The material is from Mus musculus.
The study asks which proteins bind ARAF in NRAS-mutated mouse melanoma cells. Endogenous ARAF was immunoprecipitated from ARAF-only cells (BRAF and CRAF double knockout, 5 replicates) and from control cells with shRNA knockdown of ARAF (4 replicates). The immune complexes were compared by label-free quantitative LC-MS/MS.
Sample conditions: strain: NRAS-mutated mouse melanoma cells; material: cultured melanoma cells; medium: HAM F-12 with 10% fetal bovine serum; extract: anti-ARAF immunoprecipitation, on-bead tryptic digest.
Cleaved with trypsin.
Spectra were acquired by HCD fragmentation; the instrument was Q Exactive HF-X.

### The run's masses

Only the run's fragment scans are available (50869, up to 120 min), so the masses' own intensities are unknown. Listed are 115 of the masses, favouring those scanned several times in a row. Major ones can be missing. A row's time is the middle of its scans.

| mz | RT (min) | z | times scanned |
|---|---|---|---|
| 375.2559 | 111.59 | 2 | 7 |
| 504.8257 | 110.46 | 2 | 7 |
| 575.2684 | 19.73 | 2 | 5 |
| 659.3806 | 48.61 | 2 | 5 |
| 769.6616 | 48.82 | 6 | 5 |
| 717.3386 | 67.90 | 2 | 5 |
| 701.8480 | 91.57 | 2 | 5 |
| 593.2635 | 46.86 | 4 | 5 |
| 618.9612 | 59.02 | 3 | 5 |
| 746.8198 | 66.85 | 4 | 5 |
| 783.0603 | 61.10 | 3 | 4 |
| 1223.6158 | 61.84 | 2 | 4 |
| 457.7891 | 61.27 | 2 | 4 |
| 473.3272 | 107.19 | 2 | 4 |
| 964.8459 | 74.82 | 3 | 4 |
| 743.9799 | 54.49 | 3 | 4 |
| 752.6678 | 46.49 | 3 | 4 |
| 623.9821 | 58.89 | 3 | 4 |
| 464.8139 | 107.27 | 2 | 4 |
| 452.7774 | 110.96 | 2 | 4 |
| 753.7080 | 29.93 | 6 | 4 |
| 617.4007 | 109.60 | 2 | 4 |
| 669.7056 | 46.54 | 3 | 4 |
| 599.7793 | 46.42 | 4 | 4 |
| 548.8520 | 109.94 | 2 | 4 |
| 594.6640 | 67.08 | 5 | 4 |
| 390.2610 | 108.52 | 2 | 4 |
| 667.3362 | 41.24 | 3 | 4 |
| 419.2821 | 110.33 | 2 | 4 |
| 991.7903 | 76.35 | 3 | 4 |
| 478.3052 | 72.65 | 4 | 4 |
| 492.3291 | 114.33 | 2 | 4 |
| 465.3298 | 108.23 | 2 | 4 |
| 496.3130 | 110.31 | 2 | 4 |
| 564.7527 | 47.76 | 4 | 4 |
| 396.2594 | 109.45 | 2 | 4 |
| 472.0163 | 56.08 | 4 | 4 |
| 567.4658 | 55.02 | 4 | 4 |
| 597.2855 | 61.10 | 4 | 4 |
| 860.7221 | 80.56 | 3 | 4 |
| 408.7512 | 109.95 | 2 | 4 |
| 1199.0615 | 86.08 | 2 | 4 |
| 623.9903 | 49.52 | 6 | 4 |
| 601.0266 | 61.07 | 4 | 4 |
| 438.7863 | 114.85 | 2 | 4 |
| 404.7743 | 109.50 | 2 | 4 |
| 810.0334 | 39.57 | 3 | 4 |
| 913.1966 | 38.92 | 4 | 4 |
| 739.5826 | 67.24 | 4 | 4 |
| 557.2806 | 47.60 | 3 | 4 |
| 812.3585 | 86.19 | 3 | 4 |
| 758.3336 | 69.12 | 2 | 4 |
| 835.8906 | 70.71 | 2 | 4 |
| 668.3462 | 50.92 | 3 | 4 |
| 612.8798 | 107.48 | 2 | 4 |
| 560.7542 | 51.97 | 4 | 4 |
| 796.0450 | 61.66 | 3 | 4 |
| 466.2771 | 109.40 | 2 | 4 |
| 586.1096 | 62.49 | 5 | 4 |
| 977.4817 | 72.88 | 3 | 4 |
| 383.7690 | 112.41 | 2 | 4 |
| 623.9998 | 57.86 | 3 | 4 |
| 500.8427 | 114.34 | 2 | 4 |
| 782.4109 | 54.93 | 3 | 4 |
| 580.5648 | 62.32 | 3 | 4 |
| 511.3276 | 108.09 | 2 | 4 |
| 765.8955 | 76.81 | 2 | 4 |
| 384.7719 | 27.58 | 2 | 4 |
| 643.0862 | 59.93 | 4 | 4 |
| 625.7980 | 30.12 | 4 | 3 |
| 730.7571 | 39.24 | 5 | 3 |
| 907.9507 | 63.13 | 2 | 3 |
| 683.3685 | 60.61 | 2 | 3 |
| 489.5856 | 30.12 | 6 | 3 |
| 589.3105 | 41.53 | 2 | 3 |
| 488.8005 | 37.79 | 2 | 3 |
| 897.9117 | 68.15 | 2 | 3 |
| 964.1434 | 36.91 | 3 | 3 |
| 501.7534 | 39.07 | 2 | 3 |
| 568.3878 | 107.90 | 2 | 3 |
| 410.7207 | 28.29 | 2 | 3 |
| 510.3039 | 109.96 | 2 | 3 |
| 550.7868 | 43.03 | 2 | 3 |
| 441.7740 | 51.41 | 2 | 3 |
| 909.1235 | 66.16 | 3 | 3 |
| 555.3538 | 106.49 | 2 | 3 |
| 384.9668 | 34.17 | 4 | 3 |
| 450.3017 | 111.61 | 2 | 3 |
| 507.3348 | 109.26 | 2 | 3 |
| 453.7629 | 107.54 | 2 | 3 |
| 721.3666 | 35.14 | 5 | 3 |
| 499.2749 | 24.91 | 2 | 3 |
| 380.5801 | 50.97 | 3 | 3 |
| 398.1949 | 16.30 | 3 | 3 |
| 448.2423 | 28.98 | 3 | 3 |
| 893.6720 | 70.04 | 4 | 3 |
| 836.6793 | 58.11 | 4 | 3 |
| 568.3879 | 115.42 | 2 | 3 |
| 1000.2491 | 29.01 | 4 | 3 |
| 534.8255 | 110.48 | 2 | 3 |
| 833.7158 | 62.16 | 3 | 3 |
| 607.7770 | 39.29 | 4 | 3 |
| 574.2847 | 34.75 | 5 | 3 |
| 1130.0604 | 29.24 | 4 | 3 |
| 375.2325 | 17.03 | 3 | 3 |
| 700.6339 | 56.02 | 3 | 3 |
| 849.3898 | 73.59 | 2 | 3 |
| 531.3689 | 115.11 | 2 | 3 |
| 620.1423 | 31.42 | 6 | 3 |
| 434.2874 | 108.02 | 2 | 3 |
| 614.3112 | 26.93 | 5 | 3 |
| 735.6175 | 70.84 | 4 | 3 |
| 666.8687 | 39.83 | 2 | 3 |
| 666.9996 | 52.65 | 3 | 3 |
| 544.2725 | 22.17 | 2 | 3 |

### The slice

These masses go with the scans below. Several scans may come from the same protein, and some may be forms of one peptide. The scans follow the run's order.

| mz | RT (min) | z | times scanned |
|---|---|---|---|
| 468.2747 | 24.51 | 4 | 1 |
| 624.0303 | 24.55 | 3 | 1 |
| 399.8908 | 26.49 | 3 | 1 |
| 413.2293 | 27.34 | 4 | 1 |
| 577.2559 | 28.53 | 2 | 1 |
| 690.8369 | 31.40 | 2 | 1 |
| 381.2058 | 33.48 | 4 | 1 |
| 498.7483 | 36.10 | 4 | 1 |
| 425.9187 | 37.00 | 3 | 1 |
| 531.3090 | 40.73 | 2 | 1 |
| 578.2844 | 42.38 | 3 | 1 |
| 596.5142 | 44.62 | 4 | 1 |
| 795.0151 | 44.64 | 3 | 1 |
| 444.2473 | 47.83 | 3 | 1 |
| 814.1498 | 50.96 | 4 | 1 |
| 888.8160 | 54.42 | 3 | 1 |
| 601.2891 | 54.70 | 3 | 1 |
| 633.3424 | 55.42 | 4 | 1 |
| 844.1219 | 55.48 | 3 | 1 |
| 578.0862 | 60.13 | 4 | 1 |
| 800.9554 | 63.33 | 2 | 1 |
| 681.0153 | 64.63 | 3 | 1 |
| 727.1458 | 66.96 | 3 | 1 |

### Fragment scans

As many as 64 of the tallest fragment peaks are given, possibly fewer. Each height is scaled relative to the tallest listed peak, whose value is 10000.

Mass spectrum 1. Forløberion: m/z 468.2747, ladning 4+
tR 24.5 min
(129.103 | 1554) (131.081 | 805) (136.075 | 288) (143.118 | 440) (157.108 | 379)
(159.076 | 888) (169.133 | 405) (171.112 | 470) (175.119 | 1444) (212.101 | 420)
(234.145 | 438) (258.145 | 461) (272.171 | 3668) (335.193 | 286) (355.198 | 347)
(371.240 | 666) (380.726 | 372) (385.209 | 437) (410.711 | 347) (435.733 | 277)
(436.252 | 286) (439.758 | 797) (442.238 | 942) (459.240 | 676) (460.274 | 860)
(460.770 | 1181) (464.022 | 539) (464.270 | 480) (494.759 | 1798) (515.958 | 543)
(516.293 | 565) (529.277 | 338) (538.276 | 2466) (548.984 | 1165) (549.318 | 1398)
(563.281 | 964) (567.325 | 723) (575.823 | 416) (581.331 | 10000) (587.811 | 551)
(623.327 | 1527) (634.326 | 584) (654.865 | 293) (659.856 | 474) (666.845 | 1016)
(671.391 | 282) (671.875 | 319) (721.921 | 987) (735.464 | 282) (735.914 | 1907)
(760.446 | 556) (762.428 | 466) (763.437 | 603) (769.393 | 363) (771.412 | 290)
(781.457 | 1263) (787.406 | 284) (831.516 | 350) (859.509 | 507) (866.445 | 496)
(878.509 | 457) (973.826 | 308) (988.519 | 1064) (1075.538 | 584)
Shortlist:
  KPVARPAPAVPTGAREPR (confidence 90%)
Protein: ATP-dependent RNA helicase DHX29 (Dhx29, Q6PGC1)
Assignments:
175.119	y1 +R
272.171	y2 +P
442.238	y8++
575.823	y11++ +PAV
659.856	y13++ +PA
515.958	y15+++ +AR
548.984	y16+++ +V
581.331	y17+++ +P
436.252	y17++++
157.108	y1-H2O
769.393	y7-NH3
866.445	y8-NH3
464.022	precursor-NH3++++
355.198	int VPTG
464.270	precursor-NH3++++ iso1
516.293	y15+++ iso1
549.318	y16+++ iso1
Probably mixed in: ASAVSPEKAPMTSK, 3+, precursor 468.58. Ions: b2 159.076, y2 234.145, y3 335.193, y5 563.281, y6 634.326, y9 988.519, y10 1075.538

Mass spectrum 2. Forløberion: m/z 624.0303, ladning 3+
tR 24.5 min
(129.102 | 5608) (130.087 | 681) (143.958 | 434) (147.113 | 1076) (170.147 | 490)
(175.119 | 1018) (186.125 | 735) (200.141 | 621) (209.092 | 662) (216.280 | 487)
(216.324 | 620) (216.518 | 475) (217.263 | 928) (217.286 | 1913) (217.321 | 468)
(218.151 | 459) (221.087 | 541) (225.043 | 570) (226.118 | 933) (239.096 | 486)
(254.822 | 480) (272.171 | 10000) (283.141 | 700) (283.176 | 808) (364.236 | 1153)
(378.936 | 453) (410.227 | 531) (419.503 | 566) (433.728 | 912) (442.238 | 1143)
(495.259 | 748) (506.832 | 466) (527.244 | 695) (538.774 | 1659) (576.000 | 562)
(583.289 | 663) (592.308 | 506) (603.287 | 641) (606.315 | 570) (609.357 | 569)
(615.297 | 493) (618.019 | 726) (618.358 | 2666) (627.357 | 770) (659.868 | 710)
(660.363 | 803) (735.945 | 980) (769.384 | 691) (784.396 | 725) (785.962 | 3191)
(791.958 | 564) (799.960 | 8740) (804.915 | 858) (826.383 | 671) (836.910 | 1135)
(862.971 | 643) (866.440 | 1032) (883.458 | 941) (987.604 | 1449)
The same neutral mass as scan 1, in a different charge state and at about the same time. Shared peaks include scan 1's y1, y2, y8++ and y13++.
Shortlist:
  KPVARPAPAVPTGAREPR (confidence 60%)
Protein: ATP-dependent RNA helicase DHX29 (Dhx29, Q6PGC1), if the peptide is right
Assignments:
175.119	y1 +R
272.171	y2 +P
883.458	y8
442.238	y8++
659.868	y13++
987.604	b10
799.960	b16++
769.384	y7-NH3
866.440	y8-NH3
433.728	y8-NH3++
862.971	y17-NH3++
618.019	precursor-H2O+++
618.358	precursor-NH3+++

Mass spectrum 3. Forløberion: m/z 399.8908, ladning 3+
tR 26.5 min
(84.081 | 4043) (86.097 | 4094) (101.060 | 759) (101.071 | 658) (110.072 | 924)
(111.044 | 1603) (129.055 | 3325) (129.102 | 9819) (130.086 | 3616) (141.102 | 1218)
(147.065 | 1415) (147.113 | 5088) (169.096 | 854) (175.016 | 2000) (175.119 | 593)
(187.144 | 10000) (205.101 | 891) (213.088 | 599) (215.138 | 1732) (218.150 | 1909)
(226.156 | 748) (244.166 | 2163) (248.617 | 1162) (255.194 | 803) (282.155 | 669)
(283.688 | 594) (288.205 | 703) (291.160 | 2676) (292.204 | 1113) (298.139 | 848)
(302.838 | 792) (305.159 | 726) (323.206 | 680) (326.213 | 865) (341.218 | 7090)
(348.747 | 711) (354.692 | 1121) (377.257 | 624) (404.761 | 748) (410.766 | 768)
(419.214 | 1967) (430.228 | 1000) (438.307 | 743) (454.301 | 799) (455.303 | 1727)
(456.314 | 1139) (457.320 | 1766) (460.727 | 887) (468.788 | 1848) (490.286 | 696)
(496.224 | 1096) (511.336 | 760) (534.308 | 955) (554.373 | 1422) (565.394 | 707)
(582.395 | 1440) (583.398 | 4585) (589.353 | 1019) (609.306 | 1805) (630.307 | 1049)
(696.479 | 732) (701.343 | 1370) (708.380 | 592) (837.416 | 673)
Shortlist:
  HRDSIVETLK (confidence 99%)
Protein: ATP-dependent RNA helicase DHX29 (Dhx29, Q6PGC1)
Assignments:
147.113	y1 +K
490.286	y4 +ETL
589.353	y5 +V
205.101	b3++ +HRD
496.224	b4 +S
248.617	b4++
609.306	b5 +I
305.159	b5++
708.380	b6 +V
354.692	b6++
837.416	b7 +E
419.214	b7++
129.102	y1-H2O
130.086	y1-NH3
460.727	b8-H2O++
84.081	imm(K-NH3)
86.097	imm(L/I)
110.072	imm(H)
Probably mixed in: TLKLPPK, 2+, precursor 398.77. Ions: b2 215.138, y2 244.166, y3 341.218, y4 454.301, b4 456.314, y5 582.395

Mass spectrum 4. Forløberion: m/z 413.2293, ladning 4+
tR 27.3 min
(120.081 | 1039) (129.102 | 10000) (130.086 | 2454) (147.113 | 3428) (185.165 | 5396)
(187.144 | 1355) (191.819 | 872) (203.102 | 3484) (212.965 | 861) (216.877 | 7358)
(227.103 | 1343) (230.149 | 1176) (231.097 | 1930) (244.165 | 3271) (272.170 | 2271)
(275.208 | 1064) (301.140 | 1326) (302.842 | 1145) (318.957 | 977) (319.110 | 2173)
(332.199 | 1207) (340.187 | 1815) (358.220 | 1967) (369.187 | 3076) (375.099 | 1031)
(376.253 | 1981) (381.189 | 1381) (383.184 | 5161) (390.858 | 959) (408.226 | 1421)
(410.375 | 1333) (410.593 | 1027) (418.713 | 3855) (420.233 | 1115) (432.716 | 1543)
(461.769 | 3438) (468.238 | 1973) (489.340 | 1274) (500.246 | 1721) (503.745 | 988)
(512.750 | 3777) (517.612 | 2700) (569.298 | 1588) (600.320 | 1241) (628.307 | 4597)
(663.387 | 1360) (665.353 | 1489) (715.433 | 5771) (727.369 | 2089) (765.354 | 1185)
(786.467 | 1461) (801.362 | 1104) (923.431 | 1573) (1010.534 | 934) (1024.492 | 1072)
Shortlist:
  VDRLDGAHAPELTKK (confidence 99%)
Protein: Glutaredoxin-3 (Glrx3, Q9CQM9)
Assignments:
147.113	y1 +K
275.208	y2 +K
376.253	y3 +T
489.340	y4 +L
715.433	y6 +PE
358.220	y6++
786.467	y7 +A
332.199	y9+++ +AH
517.612	y14+++
727.369	b7
432.716	b8++ +H
468.238	b9++ +A
129.102	y1-H2O
130.086	y1-NH3
340.187	int PEL
500.246	int DRLD

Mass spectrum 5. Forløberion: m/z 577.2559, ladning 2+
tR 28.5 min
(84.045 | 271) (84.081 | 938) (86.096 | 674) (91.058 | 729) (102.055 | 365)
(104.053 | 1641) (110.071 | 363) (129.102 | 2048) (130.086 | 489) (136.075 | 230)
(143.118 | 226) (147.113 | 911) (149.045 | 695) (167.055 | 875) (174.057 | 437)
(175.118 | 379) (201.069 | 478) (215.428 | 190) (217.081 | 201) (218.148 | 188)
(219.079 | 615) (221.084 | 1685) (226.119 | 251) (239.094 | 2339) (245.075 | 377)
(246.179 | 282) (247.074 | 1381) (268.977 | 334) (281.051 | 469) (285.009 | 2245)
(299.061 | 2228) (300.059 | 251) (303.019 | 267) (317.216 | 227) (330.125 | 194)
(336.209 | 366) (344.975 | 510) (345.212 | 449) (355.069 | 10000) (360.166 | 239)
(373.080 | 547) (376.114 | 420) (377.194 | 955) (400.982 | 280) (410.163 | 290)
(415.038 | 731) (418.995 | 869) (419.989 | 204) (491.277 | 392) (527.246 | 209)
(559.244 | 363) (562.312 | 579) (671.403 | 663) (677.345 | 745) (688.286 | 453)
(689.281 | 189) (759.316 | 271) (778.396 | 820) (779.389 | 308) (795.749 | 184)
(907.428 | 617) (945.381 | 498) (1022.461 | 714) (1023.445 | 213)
Shortlist:
  MDETDASSAVK (confidence 99%)
Protein: TAR DNA-binding protein 43 (Tardbp, Q921F2)
Assignments:
147.113	y1 +K
246.179	y2 +V
317.216	y3 +A
491.277	y5 +SS
562.312	y6 +A
677.345	y7 +D
778.396	y8 +T
907.428	y9 +E
1022.461	y10 +D
247.074	b2 +MD
376.114	b3 +E
129.102	y1-H2O
130.086	y1-NH3
219.079	a2
84.045	imm(E-H2O)
84.081	imm(K-NH3)
102.055	imm(E)
104.053	imm(M)

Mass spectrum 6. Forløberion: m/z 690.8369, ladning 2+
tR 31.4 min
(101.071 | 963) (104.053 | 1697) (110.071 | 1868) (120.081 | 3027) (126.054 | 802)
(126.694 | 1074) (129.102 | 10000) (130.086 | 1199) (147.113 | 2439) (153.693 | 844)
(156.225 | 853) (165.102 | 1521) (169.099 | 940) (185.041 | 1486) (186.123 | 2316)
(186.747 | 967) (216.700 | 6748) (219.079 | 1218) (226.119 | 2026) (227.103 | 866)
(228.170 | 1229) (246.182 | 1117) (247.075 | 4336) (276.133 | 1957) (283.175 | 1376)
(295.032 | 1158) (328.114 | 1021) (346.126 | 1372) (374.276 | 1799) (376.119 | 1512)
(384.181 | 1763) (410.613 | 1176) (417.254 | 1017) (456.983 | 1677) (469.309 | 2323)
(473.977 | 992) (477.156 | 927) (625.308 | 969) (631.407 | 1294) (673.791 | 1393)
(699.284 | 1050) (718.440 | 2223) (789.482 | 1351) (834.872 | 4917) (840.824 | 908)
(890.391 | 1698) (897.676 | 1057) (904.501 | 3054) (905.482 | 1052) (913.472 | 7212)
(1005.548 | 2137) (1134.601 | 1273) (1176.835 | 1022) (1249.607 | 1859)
Relative to scan 5, the neutral mass is about 227.16 Da heavier. The peaks in common include that scan's b2, b3, y1 and y2. Moved by the same mass: that scan's y5 to 718.440 (y7 here), y6 to 789.482 (y8 here), y7 to 904.501 (y9 here), y8 to 1005.548 (y10 here), y9 to 1134.601 (y11 here).
Shortlist:
  MDETDASSAVKVK (confidence 99%)
Protein: TAR DNA-binding protein 43 (Tardbp, Q921F2)
Assignments:
147.113	y1 +K
246.182	y2 +V
374.276	y3 +K
631.407	y6 +SAV
718.440	y7 +S
789.482	y8 +A
904.501	y9 +D
1005.548	y10 +T
1134.601	y11 +E
1249.607	y12 +D
625.308	y12++
247.075	b2 +MD
376.119	b3 +E
477.156	b4 +T
129.102	y1-H2O
130.086	y1-NH3
228.170	y2-H2O
219.079	a2
104.053	imm(M)

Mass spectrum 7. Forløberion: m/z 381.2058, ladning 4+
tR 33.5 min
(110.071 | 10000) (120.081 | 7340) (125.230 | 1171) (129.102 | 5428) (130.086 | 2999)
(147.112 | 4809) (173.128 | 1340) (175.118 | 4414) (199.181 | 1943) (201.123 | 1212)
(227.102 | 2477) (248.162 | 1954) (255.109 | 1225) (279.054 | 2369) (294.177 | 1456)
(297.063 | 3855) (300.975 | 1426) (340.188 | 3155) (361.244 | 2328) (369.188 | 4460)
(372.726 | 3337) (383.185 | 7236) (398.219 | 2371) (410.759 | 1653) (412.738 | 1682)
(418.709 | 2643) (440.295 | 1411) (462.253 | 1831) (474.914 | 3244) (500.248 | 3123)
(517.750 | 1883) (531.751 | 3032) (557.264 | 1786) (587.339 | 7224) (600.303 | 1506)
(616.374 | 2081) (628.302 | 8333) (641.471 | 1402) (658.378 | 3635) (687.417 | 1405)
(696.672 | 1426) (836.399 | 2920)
Relative to scan 4, the neutral mass is about 128.09 Da lighter. Shared peaks include that scan's y1. Moved by the same mass, divided by the ion's charge: scan 4's y3 to 248.162 (y2 here), y4 to 361.244 (y3 here), y6 to 587.339 (y5 here), y6++ to 294.177 (y5++ here), y7 to 658.378 (y6 here).
Shortlist:
  VDRLDGAHAPELTK (confidence 99%)
Protein: Glutaredoxin-3 (Glrx3, Q9CQM9)
Assignments:
147.112	y1 +K
248.162	y2 +T
361.244	y3 +L
587.339	y5 +PE
294.177	y5++
658.378	y6 +A
398.219	y7++ +H
462.253	y9++ +GA
474.914	y13+++
129.102	y1-H2O
130.086	y1-NH3
340.188	int PEL
500.248	int DRLD
110.071	imm(H)

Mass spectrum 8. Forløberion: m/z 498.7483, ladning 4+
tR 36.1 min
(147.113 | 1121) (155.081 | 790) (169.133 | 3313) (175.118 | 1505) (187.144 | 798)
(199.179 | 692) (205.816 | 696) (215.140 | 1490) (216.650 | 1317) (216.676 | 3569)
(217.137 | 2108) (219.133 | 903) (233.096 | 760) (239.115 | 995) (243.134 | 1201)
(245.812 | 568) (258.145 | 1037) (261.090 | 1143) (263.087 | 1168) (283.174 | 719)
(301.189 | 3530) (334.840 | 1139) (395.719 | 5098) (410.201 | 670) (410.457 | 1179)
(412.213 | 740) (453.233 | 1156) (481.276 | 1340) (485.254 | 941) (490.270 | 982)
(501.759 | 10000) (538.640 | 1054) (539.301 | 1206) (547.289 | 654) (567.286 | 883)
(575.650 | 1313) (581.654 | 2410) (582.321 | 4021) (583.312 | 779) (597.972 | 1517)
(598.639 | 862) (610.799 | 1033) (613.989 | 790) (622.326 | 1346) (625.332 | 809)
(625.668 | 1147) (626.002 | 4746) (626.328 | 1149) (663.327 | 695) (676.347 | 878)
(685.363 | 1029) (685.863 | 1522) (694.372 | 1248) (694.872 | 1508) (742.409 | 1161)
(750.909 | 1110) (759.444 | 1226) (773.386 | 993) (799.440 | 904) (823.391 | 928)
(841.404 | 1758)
Shortlist:
  EANIRSTSMPDSGRPAFR (confidence 90%)
Protein: Cyclin-dependent kinase 16 (Cdk16, Q04735)
Assignments:
175.118	y1 +R
490.270	y4 +PAF
395.719	y7++ +SGR
453.233	y8++ +D
501.759	y9++ +P
334.840	y9+++
567.286	y10++ +M
610.799	y11++ +S
597.972	y16+++
410.201	b4-H2O
841.404	b8-H2O

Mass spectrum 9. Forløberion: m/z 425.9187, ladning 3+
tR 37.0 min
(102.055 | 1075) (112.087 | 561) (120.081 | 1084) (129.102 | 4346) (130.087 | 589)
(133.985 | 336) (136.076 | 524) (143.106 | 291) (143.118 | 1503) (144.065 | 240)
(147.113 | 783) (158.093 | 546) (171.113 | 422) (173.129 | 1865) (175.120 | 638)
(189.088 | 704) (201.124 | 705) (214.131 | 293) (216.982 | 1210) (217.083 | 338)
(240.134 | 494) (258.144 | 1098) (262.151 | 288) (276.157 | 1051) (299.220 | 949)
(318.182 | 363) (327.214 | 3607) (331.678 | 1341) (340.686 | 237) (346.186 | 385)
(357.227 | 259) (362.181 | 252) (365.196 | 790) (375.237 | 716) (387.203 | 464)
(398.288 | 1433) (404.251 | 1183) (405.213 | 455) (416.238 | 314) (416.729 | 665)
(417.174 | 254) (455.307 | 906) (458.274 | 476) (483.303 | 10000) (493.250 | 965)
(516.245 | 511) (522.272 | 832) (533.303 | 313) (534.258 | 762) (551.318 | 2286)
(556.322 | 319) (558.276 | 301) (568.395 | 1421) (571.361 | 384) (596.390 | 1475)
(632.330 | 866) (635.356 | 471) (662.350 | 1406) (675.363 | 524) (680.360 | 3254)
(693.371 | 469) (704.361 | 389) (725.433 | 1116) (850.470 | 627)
Shortlist:
  RGLVGIEFKEK (confidence 99%)
Protein: Desmoplakin (Dsp, E9Q557)
Assignments:
147.113	y1 +K
276.157	y2 +E
404.251	y3 +K
551.318	y4 +F
680.360	y5 +E
340.686	y5++
850.470	y7 +GI
214.131	b2 +RG
327.214	b3 +L
483.303	b5 +VG
596.390	b6 +I
725.433	b7 +E
129.102	y1-H2O
130.087	y1-NH3
258.144	y2-H2O
533.303	y4-H2O
662.350	y5-H2O
331.678	y5-H2O++
416.729	y7-H2O++
556.322	b10-H2O++
299.220	a3
455.307	a5
568.395	a6
143.118	int GL-CO
171.113	int GL
387.203	int EFK-H2O
405.213	int EFK
534.258	int EFKE
102.055	imm(E)
112.087	imm(R-NH3)
120.081	imm(F)

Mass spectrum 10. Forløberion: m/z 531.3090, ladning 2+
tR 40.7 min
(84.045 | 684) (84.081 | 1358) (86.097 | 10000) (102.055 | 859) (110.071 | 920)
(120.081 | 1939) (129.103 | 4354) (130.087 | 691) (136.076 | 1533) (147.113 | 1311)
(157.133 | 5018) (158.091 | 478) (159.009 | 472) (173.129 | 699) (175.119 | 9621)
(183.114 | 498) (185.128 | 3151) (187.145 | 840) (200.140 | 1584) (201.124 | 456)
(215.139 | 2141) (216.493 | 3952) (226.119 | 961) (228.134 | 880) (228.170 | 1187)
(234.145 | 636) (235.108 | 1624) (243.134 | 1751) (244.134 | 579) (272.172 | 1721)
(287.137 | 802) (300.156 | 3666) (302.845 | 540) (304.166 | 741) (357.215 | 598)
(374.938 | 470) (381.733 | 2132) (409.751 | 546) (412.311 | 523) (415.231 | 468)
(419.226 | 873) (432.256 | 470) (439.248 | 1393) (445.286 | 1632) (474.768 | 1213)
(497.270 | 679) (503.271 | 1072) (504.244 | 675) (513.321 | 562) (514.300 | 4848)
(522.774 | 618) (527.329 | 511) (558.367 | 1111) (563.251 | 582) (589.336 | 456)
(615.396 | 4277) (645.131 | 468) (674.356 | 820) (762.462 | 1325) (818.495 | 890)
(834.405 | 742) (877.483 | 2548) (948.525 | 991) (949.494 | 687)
Shortlist:
  LADFGLARAK (confidence 99%)
Protein: Cyclin-dependent kinase 16 (Cdk16, Q04735) (or a close relative)
Assignments:
147.113	y1 +K
445.286	y4 +ARA
558.367	y5 +L
615.396	y6 +G
762.462	y7 +F
381.733	y7++
877.483	y8 +D
439.248	y8++
948.525	y9 +A
474.768	y9++
185.128	b2 +LA
300.156	b3 +D
504.244	b5 +FG
129.103	y1-H2O
130.087	y1-NH3
200.140	y2-H2O
201.124	y2-NH3
157.133	a2
84.081	imm(K-NH3)
86.097	imm(L/I)
120.081	imm(F)

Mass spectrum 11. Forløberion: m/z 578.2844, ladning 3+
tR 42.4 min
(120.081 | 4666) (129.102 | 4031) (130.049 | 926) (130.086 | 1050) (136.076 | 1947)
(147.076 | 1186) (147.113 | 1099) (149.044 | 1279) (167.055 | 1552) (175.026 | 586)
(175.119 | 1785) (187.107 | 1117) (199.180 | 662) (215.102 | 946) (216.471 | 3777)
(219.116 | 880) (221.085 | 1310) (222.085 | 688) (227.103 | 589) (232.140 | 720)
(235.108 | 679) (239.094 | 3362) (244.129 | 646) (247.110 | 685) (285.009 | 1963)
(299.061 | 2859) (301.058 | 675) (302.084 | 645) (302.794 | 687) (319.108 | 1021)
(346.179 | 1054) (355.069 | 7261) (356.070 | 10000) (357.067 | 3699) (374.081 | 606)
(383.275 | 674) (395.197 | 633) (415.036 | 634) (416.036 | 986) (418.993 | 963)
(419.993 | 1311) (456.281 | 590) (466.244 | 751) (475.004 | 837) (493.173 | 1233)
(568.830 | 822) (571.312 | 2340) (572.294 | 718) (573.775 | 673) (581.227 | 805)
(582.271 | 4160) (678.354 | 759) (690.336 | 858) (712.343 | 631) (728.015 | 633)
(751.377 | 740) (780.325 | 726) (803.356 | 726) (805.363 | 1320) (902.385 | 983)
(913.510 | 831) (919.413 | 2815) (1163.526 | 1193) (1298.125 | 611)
Shortlist: unknown

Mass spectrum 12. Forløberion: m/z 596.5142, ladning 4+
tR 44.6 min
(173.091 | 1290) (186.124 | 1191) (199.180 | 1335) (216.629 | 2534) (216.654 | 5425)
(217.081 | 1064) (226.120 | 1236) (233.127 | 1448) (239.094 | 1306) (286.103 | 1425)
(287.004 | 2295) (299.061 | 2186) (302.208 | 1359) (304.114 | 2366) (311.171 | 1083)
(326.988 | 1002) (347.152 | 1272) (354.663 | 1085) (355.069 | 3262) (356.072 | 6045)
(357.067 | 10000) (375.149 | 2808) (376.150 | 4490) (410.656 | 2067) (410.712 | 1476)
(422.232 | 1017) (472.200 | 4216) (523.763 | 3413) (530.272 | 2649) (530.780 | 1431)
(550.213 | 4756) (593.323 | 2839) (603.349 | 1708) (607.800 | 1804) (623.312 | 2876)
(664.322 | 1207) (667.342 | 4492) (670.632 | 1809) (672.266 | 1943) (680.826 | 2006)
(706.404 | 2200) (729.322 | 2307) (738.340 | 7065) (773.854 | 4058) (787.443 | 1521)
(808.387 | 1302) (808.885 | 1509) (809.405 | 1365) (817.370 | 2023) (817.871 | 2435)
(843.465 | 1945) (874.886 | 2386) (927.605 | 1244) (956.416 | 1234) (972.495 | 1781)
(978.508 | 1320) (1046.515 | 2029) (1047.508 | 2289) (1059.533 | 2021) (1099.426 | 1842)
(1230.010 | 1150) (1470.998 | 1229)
Shortlist:
  TSDAPYDSADDWSEHISSSGKK (confidence 99%)
Protein: WW domain-containing adapter protein with coiled-coil (Wac, Q924H7)
Assignments:
593.323	y6
706.404	y7 +I
843.465	y8 +H
422.232	y8++
972.495	y9 +E
1059.533	y10 +S
530.272	y10++
623.312	y11++ +W
680.826	y12++ +D
738.340	y13++ +D
773.854	y14++ +A
817.370	y15++ +S
874.886	y16++ +D
956.416	y17++ +Y
304.114	b3 +TSD
375.149	b4 +A
472.200	b5 +P
286.103	b3-H2O
347.152	a4
376.150	int PYD
817.871	y15++ iso1

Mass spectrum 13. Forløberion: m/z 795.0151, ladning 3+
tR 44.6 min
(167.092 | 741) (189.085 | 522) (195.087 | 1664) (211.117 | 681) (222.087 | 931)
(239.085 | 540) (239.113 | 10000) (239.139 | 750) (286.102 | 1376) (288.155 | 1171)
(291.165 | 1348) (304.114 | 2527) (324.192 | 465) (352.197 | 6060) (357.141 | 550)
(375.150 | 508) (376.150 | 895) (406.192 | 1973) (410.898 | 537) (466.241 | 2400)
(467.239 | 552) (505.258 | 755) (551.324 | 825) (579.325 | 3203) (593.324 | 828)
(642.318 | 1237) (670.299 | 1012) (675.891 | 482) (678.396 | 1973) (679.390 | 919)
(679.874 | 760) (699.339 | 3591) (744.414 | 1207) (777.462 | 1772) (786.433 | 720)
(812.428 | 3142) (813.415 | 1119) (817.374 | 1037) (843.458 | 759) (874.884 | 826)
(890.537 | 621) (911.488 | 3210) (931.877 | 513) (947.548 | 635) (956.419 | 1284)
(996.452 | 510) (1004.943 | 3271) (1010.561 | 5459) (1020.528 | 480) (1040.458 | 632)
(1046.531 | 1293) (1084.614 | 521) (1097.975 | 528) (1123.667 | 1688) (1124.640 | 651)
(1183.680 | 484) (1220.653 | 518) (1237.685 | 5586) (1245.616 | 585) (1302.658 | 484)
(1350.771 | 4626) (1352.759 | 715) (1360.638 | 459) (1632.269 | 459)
Same neutral mass as scan 12, in a different charge state and at about the same time. Recurring here: scan 12's b3, b4, y6, y8, y15++, y16++ and y17++.
Shortlist:
  TSDAPYDSADDWSEHISSSGKK (confidence 90%)
Protein: WW domain-containing adapter protein with coiled-coil (Wac, Q924H7)
Assignments:
593.324	y6
843.458	y8 +HI
1245.616	y11 +WSE
1360.638	y12 +D
817.374	y15++ +SAD
874.884	y16++ +D
956.419	y17++ +Y
1004.943	y18++ +P
1040.458	y19++ +A
1097.975	y20++ +D
189.085	b2 +TS
304.114	b3 +D
375.150	b4 +A
286.102	b3-H2O
357.141	b4-H2O

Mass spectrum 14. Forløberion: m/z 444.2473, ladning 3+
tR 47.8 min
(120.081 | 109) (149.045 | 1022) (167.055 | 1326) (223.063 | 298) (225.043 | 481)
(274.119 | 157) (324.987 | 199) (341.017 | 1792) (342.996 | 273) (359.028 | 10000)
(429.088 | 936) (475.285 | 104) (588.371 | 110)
Shortlist: no reliable match

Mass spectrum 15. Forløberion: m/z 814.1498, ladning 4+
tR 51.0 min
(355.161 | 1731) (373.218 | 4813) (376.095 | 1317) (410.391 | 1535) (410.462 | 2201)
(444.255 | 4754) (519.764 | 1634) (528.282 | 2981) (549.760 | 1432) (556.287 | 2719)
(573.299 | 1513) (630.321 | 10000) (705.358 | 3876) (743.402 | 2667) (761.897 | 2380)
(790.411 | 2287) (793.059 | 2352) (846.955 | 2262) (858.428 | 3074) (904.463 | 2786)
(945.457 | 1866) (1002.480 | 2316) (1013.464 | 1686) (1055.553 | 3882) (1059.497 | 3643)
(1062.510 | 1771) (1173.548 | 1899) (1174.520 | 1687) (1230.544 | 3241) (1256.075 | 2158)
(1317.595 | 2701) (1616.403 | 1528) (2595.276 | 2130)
Shortlist:
  GGRGIDKTNGVPEQIGLDESGGGGGSDLGEAPTR (confidence 99%)
Protein: Cyclin-dependent kinase 16 (Cdk16, Q04735)
Assignments:
373.218	y3 +PTR
444.255	y4 +A
573.299	y5 +E
630.321	y6 +G
743.402	y7 +L
858.428	y8 +D
945.457	y9 +S
1002.480	y10 +G
1059.497	y11 +G
1173.548	y13 +GG
1317.595	y15 +SG
556.287	b6
1055.553	b11
528.282	b11++
705.358	b14++ +PEQ
761.897	b15++ +I
790.411	b16++ +G
846.955	b17++ +L
904.463	b18++ +D
1256.075	b27++
549.760	y12-H2O++
519.764	b11-NH3++
355.161	int PEQ

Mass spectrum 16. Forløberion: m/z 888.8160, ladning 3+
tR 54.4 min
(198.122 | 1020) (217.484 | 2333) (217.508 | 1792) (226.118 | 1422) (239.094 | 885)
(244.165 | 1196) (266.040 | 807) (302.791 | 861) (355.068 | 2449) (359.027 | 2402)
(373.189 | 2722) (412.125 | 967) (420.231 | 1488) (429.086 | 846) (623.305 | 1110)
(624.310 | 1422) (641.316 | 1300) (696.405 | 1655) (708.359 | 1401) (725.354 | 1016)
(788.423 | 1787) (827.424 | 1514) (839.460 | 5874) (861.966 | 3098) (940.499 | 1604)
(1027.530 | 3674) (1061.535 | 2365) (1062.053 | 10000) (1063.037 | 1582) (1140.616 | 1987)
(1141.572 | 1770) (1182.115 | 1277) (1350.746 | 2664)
Shortlist:
  ISTPQTNTVPM[Oxidation]KPLISTPPVSSQPK (confidence 90%)
Protein: WW domain-containing adapter protein with coiled-coil (Wac, Q924H7)
Assignments:
244.165	y2 +PK
839.460	y8
420.231	y8++
940.499	y9 +T
1027.530	y10 +S
1140.616	y11 +I
1350.746	y13 +PL
861.966	y16++ +PM[Oxidation]K
1182.115	y22++
788.423	y22+++
373.189	int PM[Oxidation]K
641.316	int PQTNTV
696.405	int PM[Oxidation]KPLI

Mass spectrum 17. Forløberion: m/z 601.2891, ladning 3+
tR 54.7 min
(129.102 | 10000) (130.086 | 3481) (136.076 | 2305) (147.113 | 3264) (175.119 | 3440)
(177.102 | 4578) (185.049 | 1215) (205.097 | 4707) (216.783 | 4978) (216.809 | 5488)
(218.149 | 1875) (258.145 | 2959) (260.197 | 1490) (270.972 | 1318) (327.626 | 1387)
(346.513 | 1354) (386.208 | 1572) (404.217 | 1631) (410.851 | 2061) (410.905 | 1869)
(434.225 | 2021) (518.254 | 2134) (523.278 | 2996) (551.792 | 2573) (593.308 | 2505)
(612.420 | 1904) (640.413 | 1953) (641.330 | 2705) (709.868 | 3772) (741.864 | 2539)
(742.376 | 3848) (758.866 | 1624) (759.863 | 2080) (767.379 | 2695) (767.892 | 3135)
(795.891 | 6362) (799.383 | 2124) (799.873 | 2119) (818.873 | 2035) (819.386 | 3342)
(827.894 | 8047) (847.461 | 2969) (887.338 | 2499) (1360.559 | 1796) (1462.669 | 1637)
Shortlist:
  FGDSNTVM[Oxidation]RFLNEQK (confidence 99%)
Protein: Desmoplakin (Dsp, E9Q557)
Assignments:
147.113	y1 +K
404.217	y3 +EQ
518.254	y4 +N
641.330	y10++
741.864	y12++ +SN
799.383	y13++ +D
827.894	y14++ +G
205.097	b2 +FG
129.102	y1-H2O
130.086	y1-NH3
258.145	y2-NH3
386.208	y3-H2O
709.868	y12-CH4SO++
767.379	y13-CH4SO++
795.891	y14-CH4SO++
177.102	a2

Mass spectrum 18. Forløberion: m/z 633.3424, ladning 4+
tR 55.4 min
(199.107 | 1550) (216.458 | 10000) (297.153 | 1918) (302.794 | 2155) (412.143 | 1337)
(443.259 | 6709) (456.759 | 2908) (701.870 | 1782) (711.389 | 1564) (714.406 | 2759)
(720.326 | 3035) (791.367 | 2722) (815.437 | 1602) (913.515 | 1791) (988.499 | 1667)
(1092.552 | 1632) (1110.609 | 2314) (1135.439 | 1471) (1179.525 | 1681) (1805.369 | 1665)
Shortlist:
  KSFDANGASTLSKLPTPTASLPAQK (confidence 90%)
Protein: WW domain-containing adapter protein with coiled-coil (Wac, Q924H7)
Assignments:
443.259	y4
714.406	y7 +ASL
456.759	y9++ +PT
1110.609	y11 +PT
720.326	b7
791.367	b8 +A
199.107	b2-NH3
701.870	b14-H2O++
297.153	int PAQ

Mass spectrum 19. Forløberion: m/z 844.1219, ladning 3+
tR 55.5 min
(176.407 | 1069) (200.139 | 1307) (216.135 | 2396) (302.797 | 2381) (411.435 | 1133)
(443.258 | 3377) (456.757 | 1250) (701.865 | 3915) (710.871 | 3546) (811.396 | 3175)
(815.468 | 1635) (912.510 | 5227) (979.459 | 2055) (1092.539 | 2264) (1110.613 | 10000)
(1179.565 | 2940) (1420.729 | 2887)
Same neutral mass as scan 18, at another charge and at about the same time. The peaks in common include that scan's y4, y9++ and y11.
Shortlist:
  KSFDANGASTLSKLPTPTASLPAQK (confidence 90%)
Protein: WW domain-containing adapter protein with coiled-coil (Wac, Q924H7)
Assignments:
443.258	y4
815.468	y8
912.510	y9 +P
456.757	y9++
1110.613	y11 +PT
216.135	b2 +KS
979.459	b10
1092.539	b11 +L
1179.565	b12 +S
1420.729	b14 +KL
710.871	b14++
701.865	b14-H2O++

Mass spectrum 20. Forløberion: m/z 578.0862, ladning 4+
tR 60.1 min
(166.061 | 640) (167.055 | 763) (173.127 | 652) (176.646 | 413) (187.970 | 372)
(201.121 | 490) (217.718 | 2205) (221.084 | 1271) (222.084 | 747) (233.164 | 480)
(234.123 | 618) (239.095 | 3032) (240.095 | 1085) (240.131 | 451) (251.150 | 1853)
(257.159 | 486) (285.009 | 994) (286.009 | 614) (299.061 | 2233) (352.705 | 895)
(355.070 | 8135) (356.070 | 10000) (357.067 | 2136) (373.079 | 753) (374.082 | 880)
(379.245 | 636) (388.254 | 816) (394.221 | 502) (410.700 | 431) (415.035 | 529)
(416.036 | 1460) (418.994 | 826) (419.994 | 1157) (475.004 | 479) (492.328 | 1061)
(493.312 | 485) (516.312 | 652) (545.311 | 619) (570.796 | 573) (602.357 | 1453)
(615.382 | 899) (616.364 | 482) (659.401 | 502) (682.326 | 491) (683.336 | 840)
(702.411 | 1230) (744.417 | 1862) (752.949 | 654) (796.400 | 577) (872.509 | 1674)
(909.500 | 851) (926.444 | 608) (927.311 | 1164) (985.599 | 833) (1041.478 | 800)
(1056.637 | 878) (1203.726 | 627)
Shortlist:
  IHKLPDTTSIFALKEVQLQK (confidence 99%)
Protein: Cyclin-dependent kinase 16 (Cdk16, Q04735)
Assignments:
388.254	y3 +LQK
516.312	y4 +Q
615.382	y5 +V
744.417	y6 +E
872.509	y7 +K
985.599	y8 +L
493.312	y8++
1056.637	y9 +A
1203.726	y10 +F
602.357	y10++
702.411	y12++ +SI
752.949	y13++ +T
909.500	y16++ +PDT
251.150	b2 +IH
379.245	b3 +K
492.328	b4 +L
352.705	b6++ +PD
257.159	y2-H2O
394.221	b7-H2O++

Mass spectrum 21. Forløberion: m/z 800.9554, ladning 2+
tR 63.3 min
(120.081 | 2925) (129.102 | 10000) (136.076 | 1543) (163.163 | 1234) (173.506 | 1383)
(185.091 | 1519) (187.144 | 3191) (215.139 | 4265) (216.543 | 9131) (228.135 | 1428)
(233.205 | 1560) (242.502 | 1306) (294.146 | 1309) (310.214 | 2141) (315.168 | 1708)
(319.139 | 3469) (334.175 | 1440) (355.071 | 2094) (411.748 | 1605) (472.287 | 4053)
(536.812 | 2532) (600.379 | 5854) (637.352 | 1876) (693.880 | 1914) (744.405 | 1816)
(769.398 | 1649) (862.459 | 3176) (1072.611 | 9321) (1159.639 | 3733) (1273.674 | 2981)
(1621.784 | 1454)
Shortlist:
  LTLNSPIFDKPLSR (confidence 99%)
Protein: Cyclin-dependent kinase 16 (Cdk16, Q04735)
Assignments:
472.287	y4
600.379	y5 +K
862.459	y7 +FD
1072.611	y9 +PI
536.812	y9++
1159.639	y10 +S
1273.674	y11 +N
637.352	y11++
693.880	y12++ +L
744.405	y13++ +T
215.139	b2 +LT
310.214	b3-H2O
187.144	a2
185.091	int SP
228.135	int LN
120.081	imm(F)

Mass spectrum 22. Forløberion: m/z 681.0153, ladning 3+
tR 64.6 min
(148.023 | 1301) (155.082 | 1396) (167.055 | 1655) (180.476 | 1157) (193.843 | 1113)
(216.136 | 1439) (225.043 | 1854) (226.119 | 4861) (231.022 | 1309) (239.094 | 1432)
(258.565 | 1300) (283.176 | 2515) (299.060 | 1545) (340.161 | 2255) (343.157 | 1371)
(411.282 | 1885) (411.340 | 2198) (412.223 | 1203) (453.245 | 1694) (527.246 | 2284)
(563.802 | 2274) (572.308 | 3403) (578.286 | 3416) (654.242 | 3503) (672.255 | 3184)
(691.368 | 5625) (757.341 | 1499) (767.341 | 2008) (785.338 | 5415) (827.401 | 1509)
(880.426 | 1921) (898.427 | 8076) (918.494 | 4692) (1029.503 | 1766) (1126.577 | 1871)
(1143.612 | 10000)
Shortlist:
  HSSDASSLLPQNILSQTSR (confidence 90%)
Protein: WW domain-containing adapter protein with coiled-coil (Wac, Q924H7)
Assignments:
578.286	y5
691.368	y6 +L
918.494	y8 +NI
1143.612	y10 +PQ
572.308	y10++
672.255	b7
785.338	b8 +L
898.427	b9 +L
1126.577	y10-NH3
654.242	b7-H2O
757.341	a8
226.119	int PQ
340.161	int PQN
453.245	int LPQN

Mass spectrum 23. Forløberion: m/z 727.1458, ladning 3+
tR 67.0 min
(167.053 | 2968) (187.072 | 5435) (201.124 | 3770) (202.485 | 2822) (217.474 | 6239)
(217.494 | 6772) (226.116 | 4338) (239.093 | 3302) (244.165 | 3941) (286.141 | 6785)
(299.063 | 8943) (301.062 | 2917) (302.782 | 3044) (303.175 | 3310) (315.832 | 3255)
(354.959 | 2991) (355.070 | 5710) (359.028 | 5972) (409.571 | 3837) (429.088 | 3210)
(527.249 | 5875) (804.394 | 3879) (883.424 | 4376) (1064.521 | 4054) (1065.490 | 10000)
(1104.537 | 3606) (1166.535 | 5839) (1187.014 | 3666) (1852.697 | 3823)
Shortlist: unidentified

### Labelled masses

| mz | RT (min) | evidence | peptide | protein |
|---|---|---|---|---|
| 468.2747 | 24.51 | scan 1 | KPVARPAPAVPTGAREPR | Dhx29 |
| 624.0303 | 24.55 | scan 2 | KPVARPAPAVPTGAREPR (uncertain) | Dhx29, if the peptide is right |
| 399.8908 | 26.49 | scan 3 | HRDSIVETLK | Dhx29 |
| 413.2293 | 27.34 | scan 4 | VDRLDGAHAPELTKK | Glrx3 |
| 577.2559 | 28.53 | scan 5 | MDETDASSAVK | Tardbp |
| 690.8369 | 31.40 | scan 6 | MDETDASSAVKVK | Tardbp |
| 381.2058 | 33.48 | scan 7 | VDRLDGAHAPELTK | Glrx3 |
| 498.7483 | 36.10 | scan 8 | EANIRSTSMPDSGRPAFR | Cdk16 |
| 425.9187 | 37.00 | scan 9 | RGLVGIEFKEK | Dsp |
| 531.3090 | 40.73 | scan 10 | LADFGLARAK | Cdk16 (or a close relative) |
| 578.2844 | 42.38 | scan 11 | no label | - |
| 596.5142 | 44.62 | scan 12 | TSDAPYDSADDWSEHISSSGKK | Wac |
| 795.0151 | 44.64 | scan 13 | TSDAPYDSADDWSEHISSSGKK | Wac |
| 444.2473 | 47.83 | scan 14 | no label | - |
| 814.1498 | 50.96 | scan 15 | GGRGIDKTNGVPEQIGLDESGGGGGSDLGEAPTR | Cdk16 |
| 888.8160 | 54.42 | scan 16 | ISTPQTNTVPM[Oxidation]KPLISTPPVSSQPK | Wac |
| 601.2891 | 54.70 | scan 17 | FGDSNTVM[Oxidation]RFLNEQK | Dsp |
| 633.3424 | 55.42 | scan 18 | KSFDANGASTLSKLPTPTASLPAQK | Wac |
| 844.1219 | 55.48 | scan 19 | KSFDANGASTLSKLPTPTASLPAQK | Wac |
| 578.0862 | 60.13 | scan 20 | IHKLPDTTSIFALKEVQLQK | Cdk16 |
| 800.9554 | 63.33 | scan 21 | LTLNSPIFDKPLSR | Cdk16 |
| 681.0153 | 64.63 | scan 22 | HSSDASSLLPQNILSQTSR | Wac |
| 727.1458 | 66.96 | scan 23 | no label | - |

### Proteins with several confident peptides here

- Scans 1 and 3: 2 peptides of ATP-dependent RNA helicase DHX29 (Dhx29, Q6PGC1). These scans cover residues 40-57 and 576-585 of its 1365 residues. Scan 2 may belong here too.
- Scans 4 and 7: 2 peptides of Glutaredoxin-3 (Glrx3, Q9CQM9). These scans cover residues 99-113 of its 337 residues.
- Scans 5 and 6: 2 peptides of TAR DNA-binding protein 43 (Tardbp, Q921F2). These scans cover residues 85-97 of its 414 residues.
- Scans 8, 10, 15, 20 and 21: 5 peptides of Cyclin-dependent kinase 16 (Cdk16, Q04735). These scans cover residues 17-50, 134-147, 302-311 and 453-490 of its 496 residues. 1 of the peptides could also come from a close relative.
- Scans 9 and 17: 2 peptides of Desmoplakin (Dsp, E9Q557). These scans cover residues 929-943 and 2330-2340 of its 2883 residues.
- Scans 12, 13, 16, 18, 19 and 22: 4 peptides of WW domain-containing adapter protein with coiled-coil (Wac, Q924H7). These scans cover residues 124-145, 208-226, 278-302 and 455-479 of its 646 residues.